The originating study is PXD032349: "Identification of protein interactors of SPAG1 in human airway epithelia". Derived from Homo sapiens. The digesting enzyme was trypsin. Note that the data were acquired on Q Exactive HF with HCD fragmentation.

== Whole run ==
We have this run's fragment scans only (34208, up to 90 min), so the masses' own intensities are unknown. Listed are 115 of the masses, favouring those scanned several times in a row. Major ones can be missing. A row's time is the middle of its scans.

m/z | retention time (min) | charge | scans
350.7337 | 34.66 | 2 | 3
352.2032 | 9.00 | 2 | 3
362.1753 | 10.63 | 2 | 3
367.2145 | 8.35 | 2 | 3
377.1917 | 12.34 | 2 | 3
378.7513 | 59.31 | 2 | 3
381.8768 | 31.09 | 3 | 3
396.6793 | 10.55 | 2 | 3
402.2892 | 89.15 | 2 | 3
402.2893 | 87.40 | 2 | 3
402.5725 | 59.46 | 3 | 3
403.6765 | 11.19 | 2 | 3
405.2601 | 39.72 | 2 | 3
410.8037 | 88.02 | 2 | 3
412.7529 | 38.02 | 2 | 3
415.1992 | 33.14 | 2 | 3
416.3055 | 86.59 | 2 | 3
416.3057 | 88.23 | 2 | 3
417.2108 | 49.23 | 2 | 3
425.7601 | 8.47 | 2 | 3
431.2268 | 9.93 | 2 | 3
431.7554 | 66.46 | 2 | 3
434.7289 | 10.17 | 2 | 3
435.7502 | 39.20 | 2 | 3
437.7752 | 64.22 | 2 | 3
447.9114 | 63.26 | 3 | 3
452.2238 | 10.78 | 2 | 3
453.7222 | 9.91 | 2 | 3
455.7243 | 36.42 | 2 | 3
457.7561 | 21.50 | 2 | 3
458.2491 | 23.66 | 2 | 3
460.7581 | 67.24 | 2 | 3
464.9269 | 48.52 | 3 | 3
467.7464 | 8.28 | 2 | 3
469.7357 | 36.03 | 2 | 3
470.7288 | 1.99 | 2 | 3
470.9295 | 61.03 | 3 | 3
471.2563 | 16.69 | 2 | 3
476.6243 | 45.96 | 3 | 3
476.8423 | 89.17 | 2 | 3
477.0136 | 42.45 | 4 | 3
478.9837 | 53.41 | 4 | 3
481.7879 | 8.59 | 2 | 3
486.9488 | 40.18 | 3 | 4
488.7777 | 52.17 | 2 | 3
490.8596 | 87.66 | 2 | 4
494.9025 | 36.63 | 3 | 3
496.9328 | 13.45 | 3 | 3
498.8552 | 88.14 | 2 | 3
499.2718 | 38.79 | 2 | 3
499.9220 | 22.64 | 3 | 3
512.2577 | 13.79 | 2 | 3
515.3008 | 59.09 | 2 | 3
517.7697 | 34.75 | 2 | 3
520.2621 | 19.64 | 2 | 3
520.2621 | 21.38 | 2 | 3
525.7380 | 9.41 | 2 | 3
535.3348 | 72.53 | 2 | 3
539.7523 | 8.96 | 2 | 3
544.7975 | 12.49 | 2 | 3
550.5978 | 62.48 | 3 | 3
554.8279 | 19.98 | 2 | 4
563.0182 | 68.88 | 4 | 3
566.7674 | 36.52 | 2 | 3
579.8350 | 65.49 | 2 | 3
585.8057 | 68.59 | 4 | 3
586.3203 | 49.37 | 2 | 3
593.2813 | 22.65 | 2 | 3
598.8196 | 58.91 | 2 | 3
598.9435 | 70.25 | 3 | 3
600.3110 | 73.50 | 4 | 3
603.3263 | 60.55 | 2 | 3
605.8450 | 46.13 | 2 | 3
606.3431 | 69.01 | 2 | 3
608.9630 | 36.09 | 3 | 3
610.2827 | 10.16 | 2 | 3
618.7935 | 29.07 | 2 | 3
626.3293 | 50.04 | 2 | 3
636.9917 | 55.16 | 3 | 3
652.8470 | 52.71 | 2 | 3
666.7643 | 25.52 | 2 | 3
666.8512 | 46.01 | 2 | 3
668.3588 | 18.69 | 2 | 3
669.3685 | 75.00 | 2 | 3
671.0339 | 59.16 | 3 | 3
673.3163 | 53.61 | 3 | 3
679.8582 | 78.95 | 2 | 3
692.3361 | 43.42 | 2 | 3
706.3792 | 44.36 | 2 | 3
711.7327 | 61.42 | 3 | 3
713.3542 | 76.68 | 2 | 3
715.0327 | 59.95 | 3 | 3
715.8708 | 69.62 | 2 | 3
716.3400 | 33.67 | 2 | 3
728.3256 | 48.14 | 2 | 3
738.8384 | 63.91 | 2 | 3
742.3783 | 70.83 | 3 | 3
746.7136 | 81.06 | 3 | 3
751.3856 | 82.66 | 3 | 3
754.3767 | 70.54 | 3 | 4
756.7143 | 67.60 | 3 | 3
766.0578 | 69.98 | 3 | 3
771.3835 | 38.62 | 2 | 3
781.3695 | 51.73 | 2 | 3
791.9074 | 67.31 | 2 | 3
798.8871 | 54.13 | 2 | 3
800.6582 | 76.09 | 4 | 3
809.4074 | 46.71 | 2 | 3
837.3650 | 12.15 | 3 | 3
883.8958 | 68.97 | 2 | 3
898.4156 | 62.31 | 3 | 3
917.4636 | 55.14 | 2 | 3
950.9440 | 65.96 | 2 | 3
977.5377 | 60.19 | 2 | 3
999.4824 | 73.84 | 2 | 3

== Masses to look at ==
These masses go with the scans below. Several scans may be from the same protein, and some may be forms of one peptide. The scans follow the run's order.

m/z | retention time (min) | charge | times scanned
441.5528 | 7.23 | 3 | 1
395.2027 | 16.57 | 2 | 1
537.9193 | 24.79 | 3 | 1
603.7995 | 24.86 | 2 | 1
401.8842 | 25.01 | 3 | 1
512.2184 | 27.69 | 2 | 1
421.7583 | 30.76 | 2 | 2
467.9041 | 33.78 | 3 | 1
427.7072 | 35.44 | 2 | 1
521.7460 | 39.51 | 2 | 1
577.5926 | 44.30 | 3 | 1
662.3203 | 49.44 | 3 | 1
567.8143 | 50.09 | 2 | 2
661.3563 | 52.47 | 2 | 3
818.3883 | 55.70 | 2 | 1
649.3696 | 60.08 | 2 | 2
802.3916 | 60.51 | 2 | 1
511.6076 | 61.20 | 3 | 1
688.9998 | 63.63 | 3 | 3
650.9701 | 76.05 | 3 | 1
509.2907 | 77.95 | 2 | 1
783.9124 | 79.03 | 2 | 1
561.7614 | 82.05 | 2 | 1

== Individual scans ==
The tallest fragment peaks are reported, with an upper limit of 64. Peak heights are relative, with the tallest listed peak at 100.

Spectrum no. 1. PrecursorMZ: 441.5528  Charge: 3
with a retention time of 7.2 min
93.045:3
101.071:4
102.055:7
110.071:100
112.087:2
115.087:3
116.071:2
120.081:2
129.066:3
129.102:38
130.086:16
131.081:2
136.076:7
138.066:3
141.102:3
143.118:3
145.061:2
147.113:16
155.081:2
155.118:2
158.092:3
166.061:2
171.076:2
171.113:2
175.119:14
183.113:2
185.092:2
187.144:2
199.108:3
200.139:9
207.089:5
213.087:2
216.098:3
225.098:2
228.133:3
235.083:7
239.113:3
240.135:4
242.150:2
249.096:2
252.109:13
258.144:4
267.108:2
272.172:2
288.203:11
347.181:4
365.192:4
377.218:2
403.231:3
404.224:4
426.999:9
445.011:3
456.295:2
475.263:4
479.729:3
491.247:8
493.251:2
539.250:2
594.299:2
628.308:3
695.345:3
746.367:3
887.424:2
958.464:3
Plausible peptides:
#1 HNIAGTTHSGAEK | 0.99
Protein: Tyrosine-protein phosphatase non-receptor type 12 (PTPN12, Q05209)
Peaks accounted for: 147.113 [y1] | 491.247 [y5] | 628.308 [y6] | 887.424 [y9] | 958.464 [y10] | 479.729 [y10^2+] | 252.109 [b2] | 365.192 [b3] | 493.251 [b5] | 594.299 [b6] | 695.345 [b7] | 129.102 [y1-H2O] | 130.086 [y1-NH3] | 258.144 [y2-H2O] | 235.083 [b2-NH3] | 347.181 [b3-H2O] | 101.071 [internal AG-CO] | 129.066 [internal AG] | 145.061 [internal SG] | 200.139 [internal NI-CO] | 207.089 [internal HS-H2O] | 216.098 [internal SGA] | 225.098 [internal HS] | 228.133 [internal NI] | 239.113 [internal TH] | 242.150 [internal IAG] | 102.055 [imm E] | 110.071 [imm H]

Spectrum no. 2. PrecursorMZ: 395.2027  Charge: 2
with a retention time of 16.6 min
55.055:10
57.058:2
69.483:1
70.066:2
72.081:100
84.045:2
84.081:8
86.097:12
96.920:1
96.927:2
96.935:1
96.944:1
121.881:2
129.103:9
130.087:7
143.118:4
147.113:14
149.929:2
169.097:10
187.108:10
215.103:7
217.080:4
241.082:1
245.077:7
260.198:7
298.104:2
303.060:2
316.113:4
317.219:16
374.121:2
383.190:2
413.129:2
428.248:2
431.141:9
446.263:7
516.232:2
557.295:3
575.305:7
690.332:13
Plausible peptides:
#1 VDEEGLK | 0.99
Protein: Protein S100-A2 (S100A2, P29034)
Peaks accounted for: 147.113 [y1] | 260.198 [y2] | 317.219 [y3] | 446.263 [y4] | 575.305 [y5] | 690.332 [y6] | 215.103 [b2] | 129.103 [y1-H2O] | 130.087 [y1-NH3] | 428.248 [y4-H2O] | 557.295 [y5-H2O] | 187.108 [a2] | 217.080 [internal DE-CO] | 245.077 [internal DE] | 298.104 [internal EEG-H2O] | 316.113 [internal EEG] | 374.121 [internal DEE] | 431.141 [internal DEEG] | 72.081 [imm V] | 84.045 [imm E-H2O] | 84.081 [imm K-NH3] | 86.097 [imm L/I]

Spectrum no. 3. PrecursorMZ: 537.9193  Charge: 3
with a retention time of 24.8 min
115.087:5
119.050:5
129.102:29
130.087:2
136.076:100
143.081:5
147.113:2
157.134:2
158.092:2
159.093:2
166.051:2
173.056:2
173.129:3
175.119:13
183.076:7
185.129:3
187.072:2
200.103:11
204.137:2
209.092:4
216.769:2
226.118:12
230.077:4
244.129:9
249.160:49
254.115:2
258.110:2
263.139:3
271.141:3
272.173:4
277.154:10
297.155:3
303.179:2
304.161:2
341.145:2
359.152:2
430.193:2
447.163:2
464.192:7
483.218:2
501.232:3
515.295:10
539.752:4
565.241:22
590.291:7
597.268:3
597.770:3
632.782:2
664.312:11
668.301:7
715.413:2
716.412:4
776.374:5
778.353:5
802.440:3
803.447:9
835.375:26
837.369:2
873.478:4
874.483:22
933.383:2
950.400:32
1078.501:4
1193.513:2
Plausible peptides:
#1 YLAADKDGNVTC(cam)ER | 0.99
Protein: Fascin (FSCN1, Q16658)
Peaks accounted for: 175.119 [y1] | 304.161 [y2] | 464.192 [y3] | 565.241 [y4] | 664.312 [y5] | 778.353 [y6] | 835.375 [y7] | 950.400 [y8] | 1078.501 [y9] | 539.752 [y9^2+] | 1193.513 [y10] | 597.268 [y10^2+] | 632.782 [y11^2+] | 668.301 [y12^2+] | 277.154 [b2] | 158.092 [y1-NH3] | 447.163 [y3-NH3] | 933.383 [y8-NH3] | 249.160 [a2] | 115.087 [internal AA-CO] | 143.081 [internal AA] | 157.134 [internal LA-CO] | 173.056 [internal DG] | 185.129 [internal LA] | 187.072 [internal AD] | 244.129 [internal DK] | 258.110 [internal AAD] | 430.193 [internal ADKD] | 136.076 [imm Y] | 597.770 [y10^2+ M+1]
Another precursor seems to contribute: AQASSIPVGSR, charge 2, m/z 536.79; its peaks: 200.103 [b2] | 271.141 [b3] | 515.295 [y5] | 715.413 [y7] | 802.440 [y8] | 873.478 [y9]

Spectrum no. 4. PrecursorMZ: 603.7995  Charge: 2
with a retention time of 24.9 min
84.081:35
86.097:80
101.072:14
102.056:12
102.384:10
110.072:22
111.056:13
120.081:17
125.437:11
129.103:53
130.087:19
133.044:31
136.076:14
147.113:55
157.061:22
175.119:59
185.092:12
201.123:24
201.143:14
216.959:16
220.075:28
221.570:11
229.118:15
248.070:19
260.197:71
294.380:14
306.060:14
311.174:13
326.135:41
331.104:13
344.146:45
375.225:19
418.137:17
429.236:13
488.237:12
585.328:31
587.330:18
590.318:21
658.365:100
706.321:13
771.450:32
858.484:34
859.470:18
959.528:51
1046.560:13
Plausible peptides:
#1 C(cam)STSIANQAVR | 0.99
Protein: PDZ and LIM domain protein 2 (PDLIM2, Q96JY6)
Peaks accounted for: 175.119 [y1] | 587.330 [y5] | 658.365 [y6] | 771.450 [y7] | 858.484 [y8] | 959.528 [y9] | 1046.560 [y10] | 248.070 [b2] | 331.104 [b3-H2O] | 418.137 [b4-H2O] | 133.044 [a1] | 220.075 [a2] | 201.123 [internal SI] | 86.097 [imm L/I] | 101.072 [imm Q]

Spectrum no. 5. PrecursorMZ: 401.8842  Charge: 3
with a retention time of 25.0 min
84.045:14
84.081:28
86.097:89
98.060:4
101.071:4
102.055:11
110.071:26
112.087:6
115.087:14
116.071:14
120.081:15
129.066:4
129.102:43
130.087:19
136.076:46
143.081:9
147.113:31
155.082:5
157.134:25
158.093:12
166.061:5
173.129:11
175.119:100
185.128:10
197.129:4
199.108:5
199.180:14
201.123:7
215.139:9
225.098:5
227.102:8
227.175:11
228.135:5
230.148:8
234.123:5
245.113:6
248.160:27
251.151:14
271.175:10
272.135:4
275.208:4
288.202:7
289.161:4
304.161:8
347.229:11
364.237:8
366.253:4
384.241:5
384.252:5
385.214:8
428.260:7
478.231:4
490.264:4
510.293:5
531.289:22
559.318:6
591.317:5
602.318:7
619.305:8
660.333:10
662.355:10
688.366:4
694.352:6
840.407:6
Plausible peptides:
#1 LLHSENYVTK | 0.99
Protein: Calcium-binding protein 39 (CAB39, Q9Y376)
Peaks accounted for: 147.113 [y1] | 248.160 [y2] | 347.229 [y3] | 510.293 [y4] | 840.407 [y7] | 227.175 [b2] | 364.237 [b3] | 694.352 [b6] | 129.102 [y1-H2O] | 130.087 [y1-NH3] | 230.148 [y2-H2O] | 116.071 [y2-NH3^2+] | 304.161 [y5-NH3^2+] | 199.180 [a2] | 602.318 [parent^2+] | 478.231 [internal NYVT] | 84.045 [imm E-H2O] | 84.081 [imm K-NH3] | 86.097 [imm L/I] | 102.055 [imm E] | 110.071 [imm H] | 136.076 [imm Y]

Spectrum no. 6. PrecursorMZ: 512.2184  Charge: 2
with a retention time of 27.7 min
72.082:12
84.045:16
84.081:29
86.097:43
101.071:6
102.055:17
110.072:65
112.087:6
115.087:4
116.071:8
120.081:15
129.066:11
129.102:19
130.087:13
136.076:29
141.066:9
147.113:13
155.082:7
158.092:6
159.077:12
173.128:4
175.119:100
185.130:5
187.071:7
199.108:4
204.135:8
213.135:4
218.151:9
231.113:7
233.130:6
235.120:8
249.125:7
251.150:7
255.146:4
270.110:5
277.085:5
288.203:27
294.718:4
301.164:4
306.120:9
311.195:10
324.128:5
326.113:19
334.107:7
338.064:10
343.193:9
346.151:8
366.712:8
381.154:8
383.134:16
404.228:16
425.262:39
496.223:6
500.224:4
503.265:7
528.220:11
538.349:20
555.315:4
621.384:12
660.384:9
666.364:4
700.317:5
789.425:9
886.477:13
Plausible peptides:
#1 GEHGFIGC(triox)R | 0.90
Protein: Fascin (FSCN1, Q16658)
Peaks accounted for: 175.119 [y1] | 326.113 [y2] | 383.134 [y3] | 496.223 [y4] | 700.317 [y6] | 187.071 [b2] | 324.128 [b3] | 381.154 [b4] | 528.220 [b5] | 158.092 [y1-NH3] | 306.120 [b3-H2O] | 159.077 [a2] | 500.224 [a5] | 84.045 [imm E-H2O] | 86.097 [imm L/I] | 102.055 [imm E] | 110.072 [imm H] | 112.087 [imm R-NH3] | 120.081 [imm F]

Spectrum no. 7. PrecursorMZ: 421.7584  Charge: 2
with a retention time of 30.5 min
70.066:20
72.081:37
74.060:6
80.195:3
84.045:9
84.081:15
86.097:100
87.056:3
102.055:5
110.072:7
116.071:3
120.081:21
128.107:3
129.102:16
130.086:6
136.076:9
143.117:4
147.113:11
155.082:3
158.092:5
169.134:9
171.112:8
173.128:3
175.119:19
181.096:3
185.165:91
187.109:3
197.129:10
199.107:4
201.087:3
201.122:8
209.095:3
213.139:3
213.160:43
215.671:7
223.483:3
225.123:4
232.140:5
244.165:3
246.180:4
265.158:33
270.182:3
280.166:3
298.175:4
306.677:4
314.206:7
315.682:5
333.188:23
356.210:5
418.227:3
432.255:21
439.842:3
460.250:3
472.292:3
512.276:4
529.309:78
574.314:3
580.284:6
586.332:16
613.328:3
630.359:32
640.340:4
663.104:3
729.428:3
Plausible peptides:
#1 LVTPVTGR | 0.99
Protein: Filamin-B (FLNB, O75369)
Peaks accounted for: 175.119 [y1] | 232.140 [y2] | 333.188 [y3] | 432.255 [y4] | 529.309 [y5] | 265.158 [y5^2+] | 630.359 [y6] | 315.682 [y6^2+] | 729.428 [y7] | 213.160 [b2] | 314.206 [b3] | 158.092 [y1-NH3] | 512.276 [y5-NH3] | 613.328 [y6-NH3] | 306.677 [y6-H2O^2+] | 356.210 [y7-H2O^2+] | 185.165 [a2] | 169.134 [internal PV-CO] | 171.112 [internal TP-CO] | 173.128 [internal VT-CO] | 181.096 [internal TP-H2O] | 197.129 [internal PV] | 199.107 [internal TP] | 201.122 [internal VT] | 280.166 [internal VTP-H2O] | 298.175 [internal VTP] | 70.066 [imm P] | 72.081 [imm V] | 74.060 [imm T] | 86.097 [imm L/I]

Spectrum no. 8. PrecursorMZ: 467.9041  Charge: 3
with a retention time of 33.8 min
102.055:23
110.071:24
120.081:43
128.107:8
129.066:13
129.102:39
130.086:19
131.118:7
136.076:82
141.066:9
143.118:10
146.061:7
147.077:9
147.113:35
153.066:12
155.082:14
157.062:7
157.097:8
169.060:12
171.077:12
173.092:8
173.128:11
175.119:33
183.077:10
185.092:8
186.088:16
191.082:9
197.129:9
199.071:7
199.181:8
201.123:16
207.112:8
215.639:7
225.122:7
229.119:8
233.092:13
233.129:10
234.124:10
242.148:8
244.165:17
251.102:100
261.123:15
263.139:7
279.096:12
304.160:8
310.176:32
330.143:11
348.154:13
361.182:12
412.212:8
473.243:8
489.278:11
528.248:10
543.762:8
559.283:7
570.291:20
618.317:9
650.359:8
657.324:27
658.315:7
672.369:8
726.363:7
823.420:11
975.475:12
Plausible peptides:
#1 GQLQDELEKGER | 0.90
Protein: ELKS/Rab6-interacting/CAST family member 1 (ERC1, Q8IUD2)
Peaks accounted for: 175.119 [y1] | 304.160 [y2] | 361.182 [y3] | 489.278 [y4] | 618.317 [y5] | 975.475 [y8] | 186.088 [b2] | 543.762 [y9-NH3^2+] | 169.060 [b2-NH3] | 102.055 [imm E]

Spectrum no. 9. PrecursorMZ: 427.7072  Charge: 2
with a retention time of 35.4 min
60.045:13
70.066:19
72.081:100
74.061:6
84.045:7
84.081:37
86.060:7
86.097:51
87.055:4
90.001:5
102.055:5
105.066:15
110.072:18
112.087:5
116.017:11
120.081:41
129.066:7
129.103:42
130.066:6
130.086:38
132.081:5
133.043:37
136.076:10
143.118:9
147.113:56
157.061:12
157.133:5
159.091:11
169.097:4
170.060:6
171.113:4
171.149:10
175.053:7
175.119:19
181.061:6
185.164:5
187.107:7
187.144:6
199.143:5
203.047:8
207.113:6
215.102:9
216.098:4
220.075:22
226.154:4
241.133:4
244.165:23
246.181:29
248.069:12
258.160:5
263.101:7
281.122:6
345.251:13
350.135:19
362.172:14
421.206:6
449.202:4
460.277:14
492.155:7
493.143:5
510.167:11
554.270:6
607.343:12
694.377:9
Plausible peptides:
#1 C(cam)SFDVVK | 0.99
Protein: Coatomer subunit gamma-1 (COPG1, Q9Y678)
Peaks accounted for: 147.113 [y1] | 246.181 [y2] | 345.251 [y3] | 460.277 [y4] | 607.343 [y5] | 694.377 [y6] | 248.069 [b2] | 510.167 [b4] | 129.103 [y1-H2O] | 130.086 [y1-NH3] | 492.155 [b4-H2O] | 133.043 [a1] | 220.075 [a2] | 171.149 [internal VV-CO] | 187.107 [internal DV-CO] | 199.143 [internal VV] | 215.102 [internal DV] | 263.101 [internal FD] | 350.135 [internal SFD] | 362.172 [internal FDV] | 449.202 [internal SFDV] | 60.045 [imm S] | 72.081 [imm V] | 84.081 [imm K-NH3] | 120.081 [imm F]

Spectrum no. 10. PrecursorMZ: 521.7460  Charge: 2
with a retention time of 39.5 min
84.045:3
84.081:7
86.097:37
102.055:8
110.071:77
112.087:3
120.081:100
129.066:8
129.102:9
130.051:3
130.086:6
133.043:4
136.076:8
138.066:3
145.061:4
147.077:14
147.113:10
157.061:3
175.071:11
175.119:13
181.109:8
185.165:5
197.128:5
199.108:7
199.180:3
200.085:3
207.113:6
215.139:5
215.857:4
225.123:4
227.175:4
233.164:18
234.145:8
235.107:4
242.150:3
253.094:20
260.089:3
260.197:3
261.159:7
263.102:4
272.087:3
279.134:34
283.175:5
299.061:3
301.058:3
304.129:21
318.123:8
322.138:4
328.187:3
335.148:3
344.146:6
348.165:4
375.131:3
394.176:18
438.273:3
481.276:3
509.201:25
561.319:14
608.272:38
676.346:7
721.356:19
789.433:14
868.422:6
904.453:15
Plausible peptides:
#1 SSFLVDC(cam)SK | 0.99
Protein: Filamin-B (FLNB, O75369)
Peaks accounted for: 147.113 [y1] | 234.145 [y2] | 394.176 [y3] | 509.201 [y4] | 608.272 [y5] | 721.356 [y6] | 868.422 [y7] | 175.071 [b2] | 322.138 [b3] | 129.102 [y1-H2O] | 130.086 [y1-NH3] | 157.061 [b2-H2O] | 304.129 [b3-H2O] | 147.077 [a2] | 207.113 [internal SF-CO] | 233.164 [internal FL-CO] | 235.107 [internal SF] | 261.159 [internal FL] | 328.187 [internal LVD] | 375.131 [internal VDC(cam)] | 84.081 [imm K-NH3] | 86.097 [imm L/I] | 120.081 [imm F] | 133.043 [imm C(cam)]
Another precursor seems to contribute: HDLDLIC(cam)R, charge 2, m/z 521.26; its peaks: 175.119 [y1] | 253.094 [b2] | 335.148 [y2] | 561.319 [y4] | 676.346 [y5] | 789.433 [y6] | 904.453 [y7]

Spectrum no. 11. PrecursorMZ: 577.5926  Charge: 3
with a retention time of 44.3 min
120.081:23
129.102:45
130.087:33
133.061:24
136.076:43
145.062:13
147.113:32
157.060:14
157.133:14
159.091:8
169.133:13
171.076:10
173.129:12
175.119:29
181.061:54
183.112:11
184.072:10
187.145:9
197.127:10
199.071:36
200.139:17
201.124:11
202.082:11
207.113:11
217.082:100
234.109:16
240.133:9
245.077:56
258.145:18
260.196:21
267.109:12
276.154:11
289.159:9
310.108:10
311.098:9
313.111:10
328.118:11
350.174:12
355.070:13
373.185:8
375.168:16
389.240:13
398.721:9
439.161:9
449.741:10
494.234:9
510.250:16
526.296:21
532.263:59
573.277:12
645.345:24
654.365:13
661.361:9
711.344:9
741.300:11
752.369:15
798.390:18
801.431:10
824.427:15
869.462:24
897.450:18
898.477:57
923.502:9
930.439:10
Plausible peptides:
#1 DEESGGGSNPFQHLEK | 0.99
Protein: Coatomer subunit gamma-1 (COPG1, Q9Y678)
Peaks accounted for: 147.113 [y1] | 276.154 [y2] | 389.240 [y3] | 526.296 [y4] | 654.365 [y5] | 801.431 [y6] | 898.477 [y7] | 449.741 [y7^2+] | 245.077 [b2] | 129.102 [y1-H2O] | 130.087 [y1-NH3] | 258.145 [y2-H2O] | 217.082 [a2] | 184.072 [internal SGG-H2O] | 202.082 [internal SGG] | 373.185 [internal PFQ] | 752.369 [internal PFQHLE] | 120.081 [imm F]

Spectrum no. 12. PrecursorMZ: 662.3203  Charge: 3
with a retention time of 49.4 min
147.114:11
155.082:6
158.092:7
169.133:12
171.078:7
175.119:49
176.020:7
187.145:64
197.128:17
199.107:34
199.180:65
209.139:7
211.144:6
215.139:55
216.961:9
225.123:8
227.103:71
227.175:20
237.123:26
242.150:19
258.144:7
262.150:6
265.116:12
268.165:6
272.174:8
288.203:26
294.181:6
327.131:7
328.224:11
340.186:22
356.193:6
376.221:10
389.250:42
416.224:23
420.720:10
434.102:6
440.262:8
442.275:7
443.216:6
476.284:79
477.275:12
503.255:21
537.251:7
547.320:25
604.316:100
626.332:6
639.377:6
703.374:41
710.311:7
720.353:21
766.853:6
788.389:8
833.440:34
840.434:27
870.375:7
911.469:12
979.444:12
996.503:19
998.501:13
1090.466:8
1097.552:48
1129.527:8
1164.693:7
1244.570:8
Plausible peptides:
#1 IPEINSSDMSAHVTSPSGR | 0.99
Protein: Filamin-B (FLNB, O75369)
Peaks accounted for: 175.119 [y1] | 416.224 [y4] | 503.255 [y5] | 703.374 [y7] | 840.434 [y8] | 420.720 [y8^2+] | 911.469 [y9] | 998.501 [y10] | 1244.570 [y12] | 211.144 [b2] | 340.186 [b3] | 158.092 [y1-NH3]

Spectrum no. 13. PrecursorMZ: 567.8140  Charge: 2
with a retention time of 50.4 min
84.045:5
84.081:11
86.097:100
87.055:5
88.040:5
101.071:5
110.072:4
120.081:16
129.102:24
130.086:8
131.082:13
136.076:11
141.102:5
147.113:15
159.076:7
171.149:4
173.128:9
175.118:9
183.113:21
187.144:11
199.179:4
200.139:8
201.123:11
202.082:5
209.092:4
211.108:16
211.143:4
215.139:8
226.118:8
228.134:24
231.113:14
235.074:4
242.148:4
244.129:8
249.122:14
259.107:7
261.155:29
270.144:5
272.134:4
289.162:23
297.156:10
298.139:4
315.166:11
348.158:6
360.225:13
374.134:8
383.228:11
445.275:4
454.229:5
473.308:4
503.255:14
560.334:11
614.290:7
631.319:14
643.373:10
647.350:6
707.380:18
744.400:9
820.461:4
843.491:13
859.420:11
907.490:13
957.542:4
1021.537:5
Plausible peptides:
#1 LNSLM(ox)SLVNK | 0.99
Protein: 26S proteasome non-ATPase regulatory subunit 12 (PSMD12, O00232)
Peaks accounted for: 147.113 [y1] | 261.155 [y2] | 360.225 [y3] | 473.308 [y4] | 560.334 [y5] | 707.380 [y6] | 820.461 [y7] | 907.490 [y8] | 1021.537 [y9] | 228.134 [b2] | 315.166 [b3] | 129.102 [y1-H2O] | 130.086 [y1-NH3] | 244.129 [y2-NH3] | 843.491 [y8-CH4SO] | 957.542 [y9-CH4SO] | 211.108 [b2-NH3] | 297.156 [b3-H2O] | 298.139 [b3-NH3] | 200.139 [a2] | 173.128 [internal SL-CO] | 183.113 [internal SL-H2O] | 201.123 [internal SL] | 202.082 [internal NS] | 235.074 [internal M(ox)S] | 348.158 [internal SLM(ox)] | 84.081 [imm K-NH3] | 86.097 [imm L/I] | 87.055 [imm N]

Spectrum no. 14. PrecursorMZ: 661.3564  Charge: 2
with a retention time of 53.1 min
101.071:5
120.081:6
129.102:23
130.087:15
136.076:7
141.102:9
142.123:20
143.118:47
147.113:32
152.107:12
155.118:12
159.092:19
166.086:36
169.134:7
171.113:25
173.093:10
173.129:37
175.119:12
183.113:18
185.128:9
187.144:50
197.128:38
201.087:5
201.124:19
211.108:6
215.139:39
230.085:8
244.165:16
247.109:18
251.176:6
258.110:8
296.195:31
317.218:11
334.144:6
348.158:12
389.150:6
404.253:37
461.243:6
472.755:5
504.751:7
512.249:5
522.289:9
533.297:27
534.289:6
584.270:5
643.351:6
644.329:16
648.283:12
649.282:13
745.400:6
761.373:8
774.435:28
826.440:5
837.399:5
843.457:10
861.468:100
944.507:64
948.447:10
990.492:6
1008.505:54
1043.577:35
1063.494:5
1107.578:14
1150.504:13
Plausible peptides:
#1 LTVM(ox)SLQESGLK | 0.99
Protein: Filamin-B (FLNB, O75369)
Peaks accounted for: 147.113 [y1] | 317.218 [y3] | 404.253 [y4] | 533.297 [y5] | 774.435 [y7] | 861.468 [y8] | 1008.505 [y9] | 504.751 [y9^2+] | 1107.578 [y10] | 215.139 [b2] | 461.243 [b4] | 129.102 [y1-H2O] | 130.087 [y1-NH3] | 644.329 [y6-NH3] | 843.457 [y8-H2O] | 944.507 [y9-CH4SO] | 990.492 [y9-H2O] | 472.755 [y9-CH4SO^2+] | 1043.577 [y10-CH4SO] | 197.128 [b2-H2O] | 296.195 [b3-H2O] | 643.351 [b6-H2O] | 187.144 [a2] | 143.118 [internal GL-CO] | 171.113 [internal GL] | 173.129 [internal TV-CO] | 183.113 [internal TV-H2O] | 201.124 [internal TV] | 247.109 [internal VM(ox)] | 258.110 [internal QE] | 334.144 [internal VM(ox)S] | 348.158 [internal TVM(ox)] | 101.071 [imm Q]

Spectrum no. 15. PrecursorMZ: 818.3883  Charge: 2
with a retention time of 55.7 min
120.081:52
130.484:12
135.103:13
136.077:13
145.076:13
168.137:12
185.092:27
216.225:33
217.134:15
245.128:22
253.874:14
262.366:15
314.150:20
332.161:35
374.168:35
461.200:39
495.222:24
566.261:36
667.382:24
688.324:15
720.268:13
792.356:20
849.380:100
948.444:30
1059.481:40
Plausible peptides:
#1 SPFEVQVGPEAGM(diox)QK | 0.85
Protein: Filamin-B (FLNB, O75369)
Peaks accounted for: 495.222 [y4] | 566.261 [y5] | 792.356 [y7] | 849.380 [y8] | 948.444 [y9] | 185.092 [b2] | 332.161 [b3] | 461.200 [b4] | 688.324 [b6] | 1059.481 [y10-NH3] | 314.150 [b3-H2O] | 217.134 [internal PF-CO] | 245.128 [internal PF] | 374.168 [internal PFE] | 120.081 [imm F]

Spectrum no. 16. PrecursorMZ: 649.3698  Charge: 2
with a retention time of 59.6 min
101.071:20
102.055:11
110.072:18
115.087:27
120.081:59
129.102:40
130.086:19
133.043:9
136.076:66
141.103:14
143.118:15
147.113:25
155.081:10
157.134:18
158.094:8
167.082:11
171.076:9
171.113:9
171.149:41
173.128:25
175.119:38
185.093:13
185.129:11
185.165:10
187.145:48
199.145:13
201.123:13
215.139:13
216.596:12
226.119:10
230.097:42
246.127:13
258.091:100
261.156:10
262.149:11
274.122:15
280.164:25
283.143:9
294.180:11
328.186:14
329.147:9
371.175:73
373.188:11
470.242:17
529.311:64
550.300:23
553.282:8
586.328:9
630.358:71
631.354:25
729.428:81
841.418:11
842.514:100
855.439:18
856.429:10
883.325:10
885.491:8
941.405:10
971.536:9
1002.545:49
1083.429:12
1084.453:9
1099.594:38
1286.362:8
Relative to scan 7, the neutral mass is about 455.22 Da heavier. Shared peaks include that scan's y1, y5, y6 and y7.
Plausible peptides:
#1 VVPC(cam)LVTPVTGR | 0.99
Protein: Filamin-B (FLNB, O75369)
Peaks accounted for: 175.119 [y1] | 529.311 [y5] | 630.358 [y6] | 729.428 [y7] | 842.514 [y8] | 1002.545 [y9] | 1099.594 [y10] | 550.300 [y10^2+] | 199.145 [b2] | 158.094 [y1-NH3] | 171.149 [a2] | 371.175 [internal PC(cam)L] | 373.188 [internal C(cam)LV] | 470.242 [internal VPC(cam)L] | 133.043 [imm C(cam)]

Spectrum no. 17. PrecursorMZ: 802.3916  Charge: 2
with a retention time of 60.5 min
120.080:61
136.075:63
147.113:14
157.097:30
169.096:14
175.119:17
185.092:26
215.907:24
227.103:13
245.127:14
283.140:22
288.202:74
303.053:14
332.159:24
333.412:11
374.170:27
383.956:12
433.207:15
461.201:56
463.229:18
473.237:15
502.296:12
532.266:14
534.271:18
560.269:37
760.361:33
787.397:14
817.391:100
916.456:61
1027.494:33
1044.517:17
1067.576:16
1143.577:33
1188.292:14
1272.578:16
Compared with scan 15, this peptide measures about 31.99 Da lighter. Recurring here: scan 15's b2, b3 and b4. Shifted by that mass: scan 15's y4 to 463.229, y5 to 534.271, y7 to 760.361, y8 to 817.391, y9 to 916.456.
Plausible peptides:
#1 SPFEVQVGPEAGMQK | 0.99
Protein: Filamin-B (FLNB, O75369)
Peaks accounted for: 147.113 [y1] | 463.229 [y4] | 534.271 [y5] | 760.361 [y7] | 817.391 [y8] | 916.456 [y9] | 1044.517 [y10] | 1143.577 [y11] | 185.092 [b2] | 332.159 [b3] | 461.201 [b4] | 560.269 [b5] | 787.397 [b7] | 1027.494 [y10-NH3] | 157.097 [a2] | 433.207 [a4] | 227.103 [internal PE] | 245.127 [internal PF] | 374.170 [internal PFE] | 473.237 [internal PFEV] | 120.080 [imm F]

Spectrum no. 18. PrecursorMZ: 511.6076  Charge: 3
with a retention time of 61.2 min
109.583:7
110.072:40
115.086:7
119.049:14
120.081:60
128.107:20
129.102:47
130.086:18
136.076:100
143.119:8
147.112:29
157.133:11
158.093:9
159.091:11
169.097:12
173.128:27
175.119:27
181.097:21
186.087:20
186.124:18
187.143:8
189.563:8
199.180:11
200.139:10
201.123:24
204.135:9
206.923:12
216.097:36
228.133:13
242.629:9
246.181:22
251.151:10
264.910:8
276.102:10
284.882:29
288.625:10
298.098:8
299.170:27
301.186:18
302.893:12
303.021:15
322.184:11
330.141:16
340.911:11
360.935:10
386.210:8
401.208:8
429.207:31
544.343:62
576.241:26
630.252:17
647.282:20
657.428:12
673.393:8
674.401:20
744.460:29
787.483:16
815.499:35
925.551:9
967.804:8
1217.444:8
Plausible peptides:
#1 SQNVM(ox)AAASIANIVK | 0.99
Protein: T-complex protein 1 subunit alpha (TCP1, P17987)
Peaks accounted for: 147.112 [y1] | 246.181 [y2] | 544.343 [y5] | 657.428 [y6] | 744.460 [y7] | 815.499 [y8] | 216.097 [b2] | 330.141 [b3] | 429.207 [b4] | 576.241 [b5] | 647.282 [b6] | 129.102 [y1-H2O] | 130.086 [y1-NH3] | 630.252 [b6-NH3] | 299.170 [internal IAN]

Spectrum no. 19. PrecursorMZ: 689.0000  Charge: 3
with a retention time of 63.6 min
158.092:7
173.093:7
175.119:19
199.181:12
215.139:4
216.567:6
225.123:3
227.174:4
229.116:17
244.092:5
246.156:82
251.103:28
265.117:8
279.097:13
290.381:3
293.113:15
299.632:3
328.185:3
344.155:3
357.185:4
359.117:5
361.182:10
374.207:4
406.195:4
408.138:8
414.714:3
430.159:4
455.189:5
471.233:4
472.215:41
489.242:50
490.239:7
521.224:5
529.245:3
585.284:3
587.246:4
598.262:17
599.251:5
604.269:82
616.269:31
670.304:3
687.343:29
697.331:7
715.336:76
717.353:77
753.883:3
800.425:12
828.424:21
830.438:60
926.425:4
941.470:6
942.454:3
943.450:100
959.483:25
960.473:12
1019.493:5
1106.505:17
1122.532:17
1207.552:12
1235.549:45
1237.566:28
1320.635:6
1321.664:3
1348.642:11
Plausible peptides:
#1 RAEDGSVIDYELIDQDAR | 0.99
Protein: Annexin A2 (ANXA2, P07355)
Peaks accounted for: 175.119 [y1] | 246.156 [y2] | 361.182 [y3] | 489.242 [y4] | 604.269 [y5] | 717.353 [y6] | 830.438 [y7] | 959.483 [y8] | 1122.532 [y9] | 1237.566 [y10] | 357.185 [b3] | 472.215 [b4] | 616.269 [b6] | 715.336 [b7] | 828.424 [b8] | 414.714 [b8^2+] | 943.450 [b9] | 1106.505 [b10] | 1235.549 [b11] | 1348.642 [b12] | 158.092 [y1-NH3] | 344.155 [y3-NH3] | 471.233 [y4-H2O] | 587.246 [y5-NH3] | 941.470 [y8-H2O] | 942.454 [y8-NH3] | 455.189 [b4-NH3] | 598.262 [b6-H2O] | 299.632 [b6-H2O^2+] | 697.331 [b7-H2O] | 926.425 [b9-NH3] | 687.343 [a7] | 800.425 [a8] | 1207.552 [a11] | 1320.635 [a12] | 199.181 [internal LI-CO] | 227.174 [internal LI] | 229.116 [internal ID] | 244.092 [internal DQ] | 251.103 [internal DY-CO] | 265.117 [internal YE-CO] | 279.097 [internal DY] | 293.113 [internal YE] | 328.185 [internal VID] | 359.117 [internal DQD] | 406.195 [internal YEL] | 408.138 [internal DYE] | 430.159 [internal DQDA] | 521.224 [internal IDYE]

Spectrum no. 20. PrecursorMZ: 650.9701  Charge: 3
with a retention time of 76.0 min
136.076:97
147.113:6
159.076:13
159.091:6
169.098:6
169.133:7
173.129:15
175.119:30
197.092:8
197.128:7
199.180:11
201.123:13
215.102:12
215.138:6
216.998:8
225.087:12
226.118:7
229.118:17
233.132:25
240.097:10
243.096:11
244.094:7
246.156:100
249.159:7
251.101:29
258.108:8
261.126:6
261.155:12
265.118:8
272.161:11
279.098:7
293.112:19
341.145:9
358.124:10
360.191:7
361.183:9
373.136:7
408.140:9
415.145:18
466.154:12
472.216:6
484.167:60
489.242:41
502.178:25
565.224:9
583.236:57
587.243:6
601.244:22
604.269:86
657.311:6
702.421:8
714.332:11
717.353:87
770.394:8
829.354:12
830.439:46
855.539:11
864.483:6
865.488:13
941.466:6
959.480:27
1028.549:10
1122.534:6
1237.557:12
Against scan 19, the neutral mass is about 114.09 Da lighter. Shared peaks include scan 19's y2, y3, y4, y5, y6, y7, y8 and y9. Shifted by that mass: that scan's b3 to 243.096 (b2 here), b4 to 358.124 (b3 here), b6 to 502.178 (b5 here), b7 to 601.244 (b6 here), b8 to 714.332 (b7 here).
Plausible peptides:
#1 (ac)-AEDGSVIDYELIDQDAR | 0.90
Protein: Annexin A2 (ANXA2, P07355)
Peaks accounted for: 175.119 [y1] | 246.156 [y2] | 361.183 [y3] | 489.242 [y4] | 604.269 [y5] | 717.353 [y6] | 830.439 [y7] | 959.480 [y8] | 1122.534 [y9] | 243.096 [b2] | 358.124 [b3] | 415.145 [b4] | 502.178 [b5] | 601.244 [b6] | 714.332 [b7] | 829.354 [b8] | 472.216 [y4-NH3] | 587.243 [y5-NH3] | 941.466 [y8-H2O] | 225.087 [b2-H2O] | 484.167 [b5-H2O] | 583.236 [b6-H2O] | 215.102 [a2] | 201.123 [internal ID-CO] | 229.118 [internal ID] | 244.094 [internal DQ] | 251.101 [internal DY-CO] | 265.118 [internal YE-CO] | 279.098 [internal DY] | 293.112 [internal YE] | 408.140 [internal DYE] | 136.076 [imm Y]

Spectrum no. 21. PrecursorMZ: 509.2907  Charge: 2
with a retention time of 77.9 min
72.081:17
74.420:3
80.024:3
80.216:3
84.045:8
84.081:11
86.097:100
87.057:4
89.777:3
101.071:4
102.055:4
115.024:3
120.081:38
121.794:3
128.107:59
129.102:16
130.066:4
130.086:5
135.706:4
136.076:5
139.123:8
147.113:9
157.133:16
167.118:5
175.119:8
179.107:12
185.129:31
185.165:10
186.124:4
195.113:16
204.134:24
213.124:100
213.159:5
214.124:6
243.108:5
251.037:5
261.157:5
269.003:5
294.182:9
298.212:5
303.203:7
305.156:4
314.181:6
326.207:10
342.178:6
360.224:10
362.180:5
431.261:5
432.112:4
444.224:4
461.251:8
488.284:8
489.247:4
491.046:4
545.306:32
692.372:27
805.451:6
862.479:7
Plausible peptides:
#1 LVM(ox)LGAGGVGK | 0.98
Protein: GTP-binding protein Rit1 (RIT1, Q92963)
Peaks accounted for: 147.113 [y1] | 204.134 [y2] | 303.203 [y3] | 360.224 [y4] | 488.284 [y6] | 545.306 [y7] | 213.159 [b2] | 129.102 [y1-H2O] | 130.086 [y1-NH3] | 186.124 [y2-H2O] | 185.165 [a2] | 243.108 [internal GAGG] | 72.081 [imm V] | 84.081 [imm K-NH3] | 86.097 [imm L/I]

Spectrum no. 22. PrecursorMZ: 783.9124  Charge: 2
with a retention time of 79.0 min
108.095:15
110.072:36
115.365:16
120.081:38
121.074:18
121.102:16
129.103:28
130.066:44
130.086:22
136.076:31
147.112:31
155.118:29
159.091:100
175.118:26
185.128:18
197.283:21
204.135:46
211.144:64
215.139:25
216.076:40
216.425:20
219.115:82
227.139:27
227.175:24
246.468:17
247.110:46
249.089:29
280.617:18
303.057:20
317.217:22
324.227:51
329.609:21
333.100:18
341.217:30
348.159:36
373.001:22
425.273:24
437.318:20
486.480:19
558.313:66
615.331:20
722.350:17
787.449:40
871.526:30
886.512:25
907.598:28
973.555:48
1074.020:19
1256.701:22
Plausible peptides:
#1 M(ox)VTM(ox)VSVLEDLIGK | 0.99
Protein: CDK5 regulatory subunit-associated protein 3 (CDK5RAP3, Q96JB5)
Peaks accounted for: 147.112 [y1] | 204.135 [y2] | 317.217 [y3] | 787.449 [y7] | 886.512 [y8] | 973.555 [y9] | 247.110 [b2] | 348.159 [b3] | 129.103 [y1-H2O] | 130.086 [y1-NH3] | 1256.701 [y12-CH4SO] | 219.115 [a2]

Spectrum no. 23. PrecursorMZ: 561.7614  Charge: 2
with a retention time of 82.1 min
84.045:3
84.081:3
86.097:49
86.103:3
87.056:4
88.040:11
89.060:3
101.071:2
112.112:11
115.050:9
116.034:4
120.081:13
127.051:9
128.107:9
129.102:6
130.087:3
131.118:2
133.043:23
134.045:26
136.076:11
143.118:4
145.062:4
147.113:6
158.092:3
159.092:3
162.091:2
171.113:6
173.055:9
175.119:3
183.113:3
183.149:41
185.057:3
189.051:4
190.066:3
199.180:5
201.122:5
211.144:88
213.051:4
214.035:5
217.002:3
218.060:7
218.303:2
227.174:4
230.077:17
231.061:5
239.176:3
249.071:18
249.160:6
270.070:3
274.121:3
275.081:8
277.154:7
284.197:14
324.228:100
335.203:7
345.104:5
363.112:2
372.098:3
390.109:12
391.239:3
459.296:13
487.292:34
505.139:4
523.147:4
Plausible peptides:
#1 (+26)-ALLYLC(cam)GGDD | 0.90
Protein: Annexin A2 (ANXA2, P07355) (or a close relative)
Peaks accounted for: 134.045 [y1] | 249.071 [y2] | 363.112 [y4] | 523.147 [y5] | 211.144 [b2] | 324.228 [b3] | 487.292 [b4] | 116.034 [y1-H2O] | 231.061 [y2-H2O] | 345.104 [y4-H2O] | 505.139 [y5-H2O] | 183.149 [a2] | 459.296 [a4] | 87.056 [internal GG-CO] | 115.050 [internal GG] | 145.062 [internal GD-CO] | 173.055 [internal GD] | 190.066 [internal C(cam)G-CO] | 199.180 [internal LL-CO] | 218.060 [internal C(cam)G] | 227.174 [internal LL] | 230.077 [internal GGD] | 249.160 [internal LY-CO] | 274.121 [internal LC(cam)] | 275.081 [internal C(cam)GG] | 277.154 [internal LY] | 390.109 [internal C(cam)GGD] | 86.097 [imm L/I] | 88.040 [imm D] | 133.043 [imm C(cam)] | 136.076 [imm Y]

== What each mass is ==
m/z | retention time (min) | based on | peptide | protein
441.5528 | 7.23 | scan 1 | HNIAGTTHSGAEK | PTPN12
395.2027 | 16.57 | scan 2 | VDEEGLK | S100A2
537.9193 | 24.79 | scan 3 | YLAADKDGNVTC(cam)ER | FSCN1
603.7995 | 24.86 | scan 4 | C(cam)STSIANQAVR | PDLIM2
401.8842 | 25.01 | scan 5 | LLHSENYVTK | CAB39
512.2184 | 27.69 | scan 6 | GEHGFIGC(triox)R | FSCN1
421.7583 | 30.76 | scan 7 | LVTPVTGR | FLNB
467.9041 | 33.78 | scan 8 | GQLQDELEKGER | ERC1
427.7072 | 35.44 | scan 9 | C(cam)SFDVVK | COPG1
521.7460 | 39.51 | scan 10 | SSFLVDC(cam)SK | FLNB
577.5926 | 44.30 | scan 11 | DEESGGGSNPFQHLEK | COPG1
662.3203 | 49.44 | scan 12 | IPEINSSDMSAHVTSPSGR | FLNB
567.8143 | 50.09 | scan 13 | LNSLM(ox)SLVNK | PSMD12
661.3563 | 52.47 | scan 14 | LTVM(ox)SLQESGLK | FLNB
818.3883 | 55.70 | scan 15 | SPFEVQVGPEAGM(diox)QK | FLNB
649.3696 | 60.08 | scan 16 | VVPC(cam)LVTPVTGR | FLNB
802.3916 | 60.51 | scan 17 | SPFEVQVGPEAGMQK | FLNB
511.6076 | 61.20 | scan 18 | SQNVM(ox)AAASIANIVK | TCP1
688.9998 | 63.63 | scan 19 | RAEDGSVIDYELIDQDAR | ANXA2
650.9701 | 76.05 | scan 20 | (ac)-AEDGSVIDYELIDQDAR | ANXA2
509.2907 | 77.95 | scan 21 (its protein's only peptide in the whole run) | LVM(ox)LGAGGVGK | RIT1 (rests on one peptide)
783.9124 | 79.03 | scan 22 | M(ox)VTM(ox)VSVLEDLIGK | CDK5RAP3
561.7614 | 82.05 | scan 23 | (+26)-ALLYLC(cam)GGDD | ANXA2 (or a close relative)

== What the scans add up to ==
- Scans 3 and 6: 2 peptides of Fascin (FSCN1, Q16658). These scans cover residues 69-82 and 390-398 of its 493 residues.
- Scans 7, 10, 12, 14, 15, 16 and 17: 6 peptides of Filamin-B (FLNB, O75369). These scans cover residues 537-551, 988-999, 2121-2139, 2290-2301 and 2531-2539 of its 2602 residues.
- Scans 9 and 11: 2 peptides of Coatomer subunit gamma-1 (COPG1, Q9Y678). These scans cover residues 9-24 and 169-175 of its 874 residues.
- Scans 19, 20 and 23: 3 peptides of Annexin A2 (ANXA2, P07355). These scans cover residues 179-196 and 330-339 of its 339 residues. 1 of the peptides could also come from a close relative.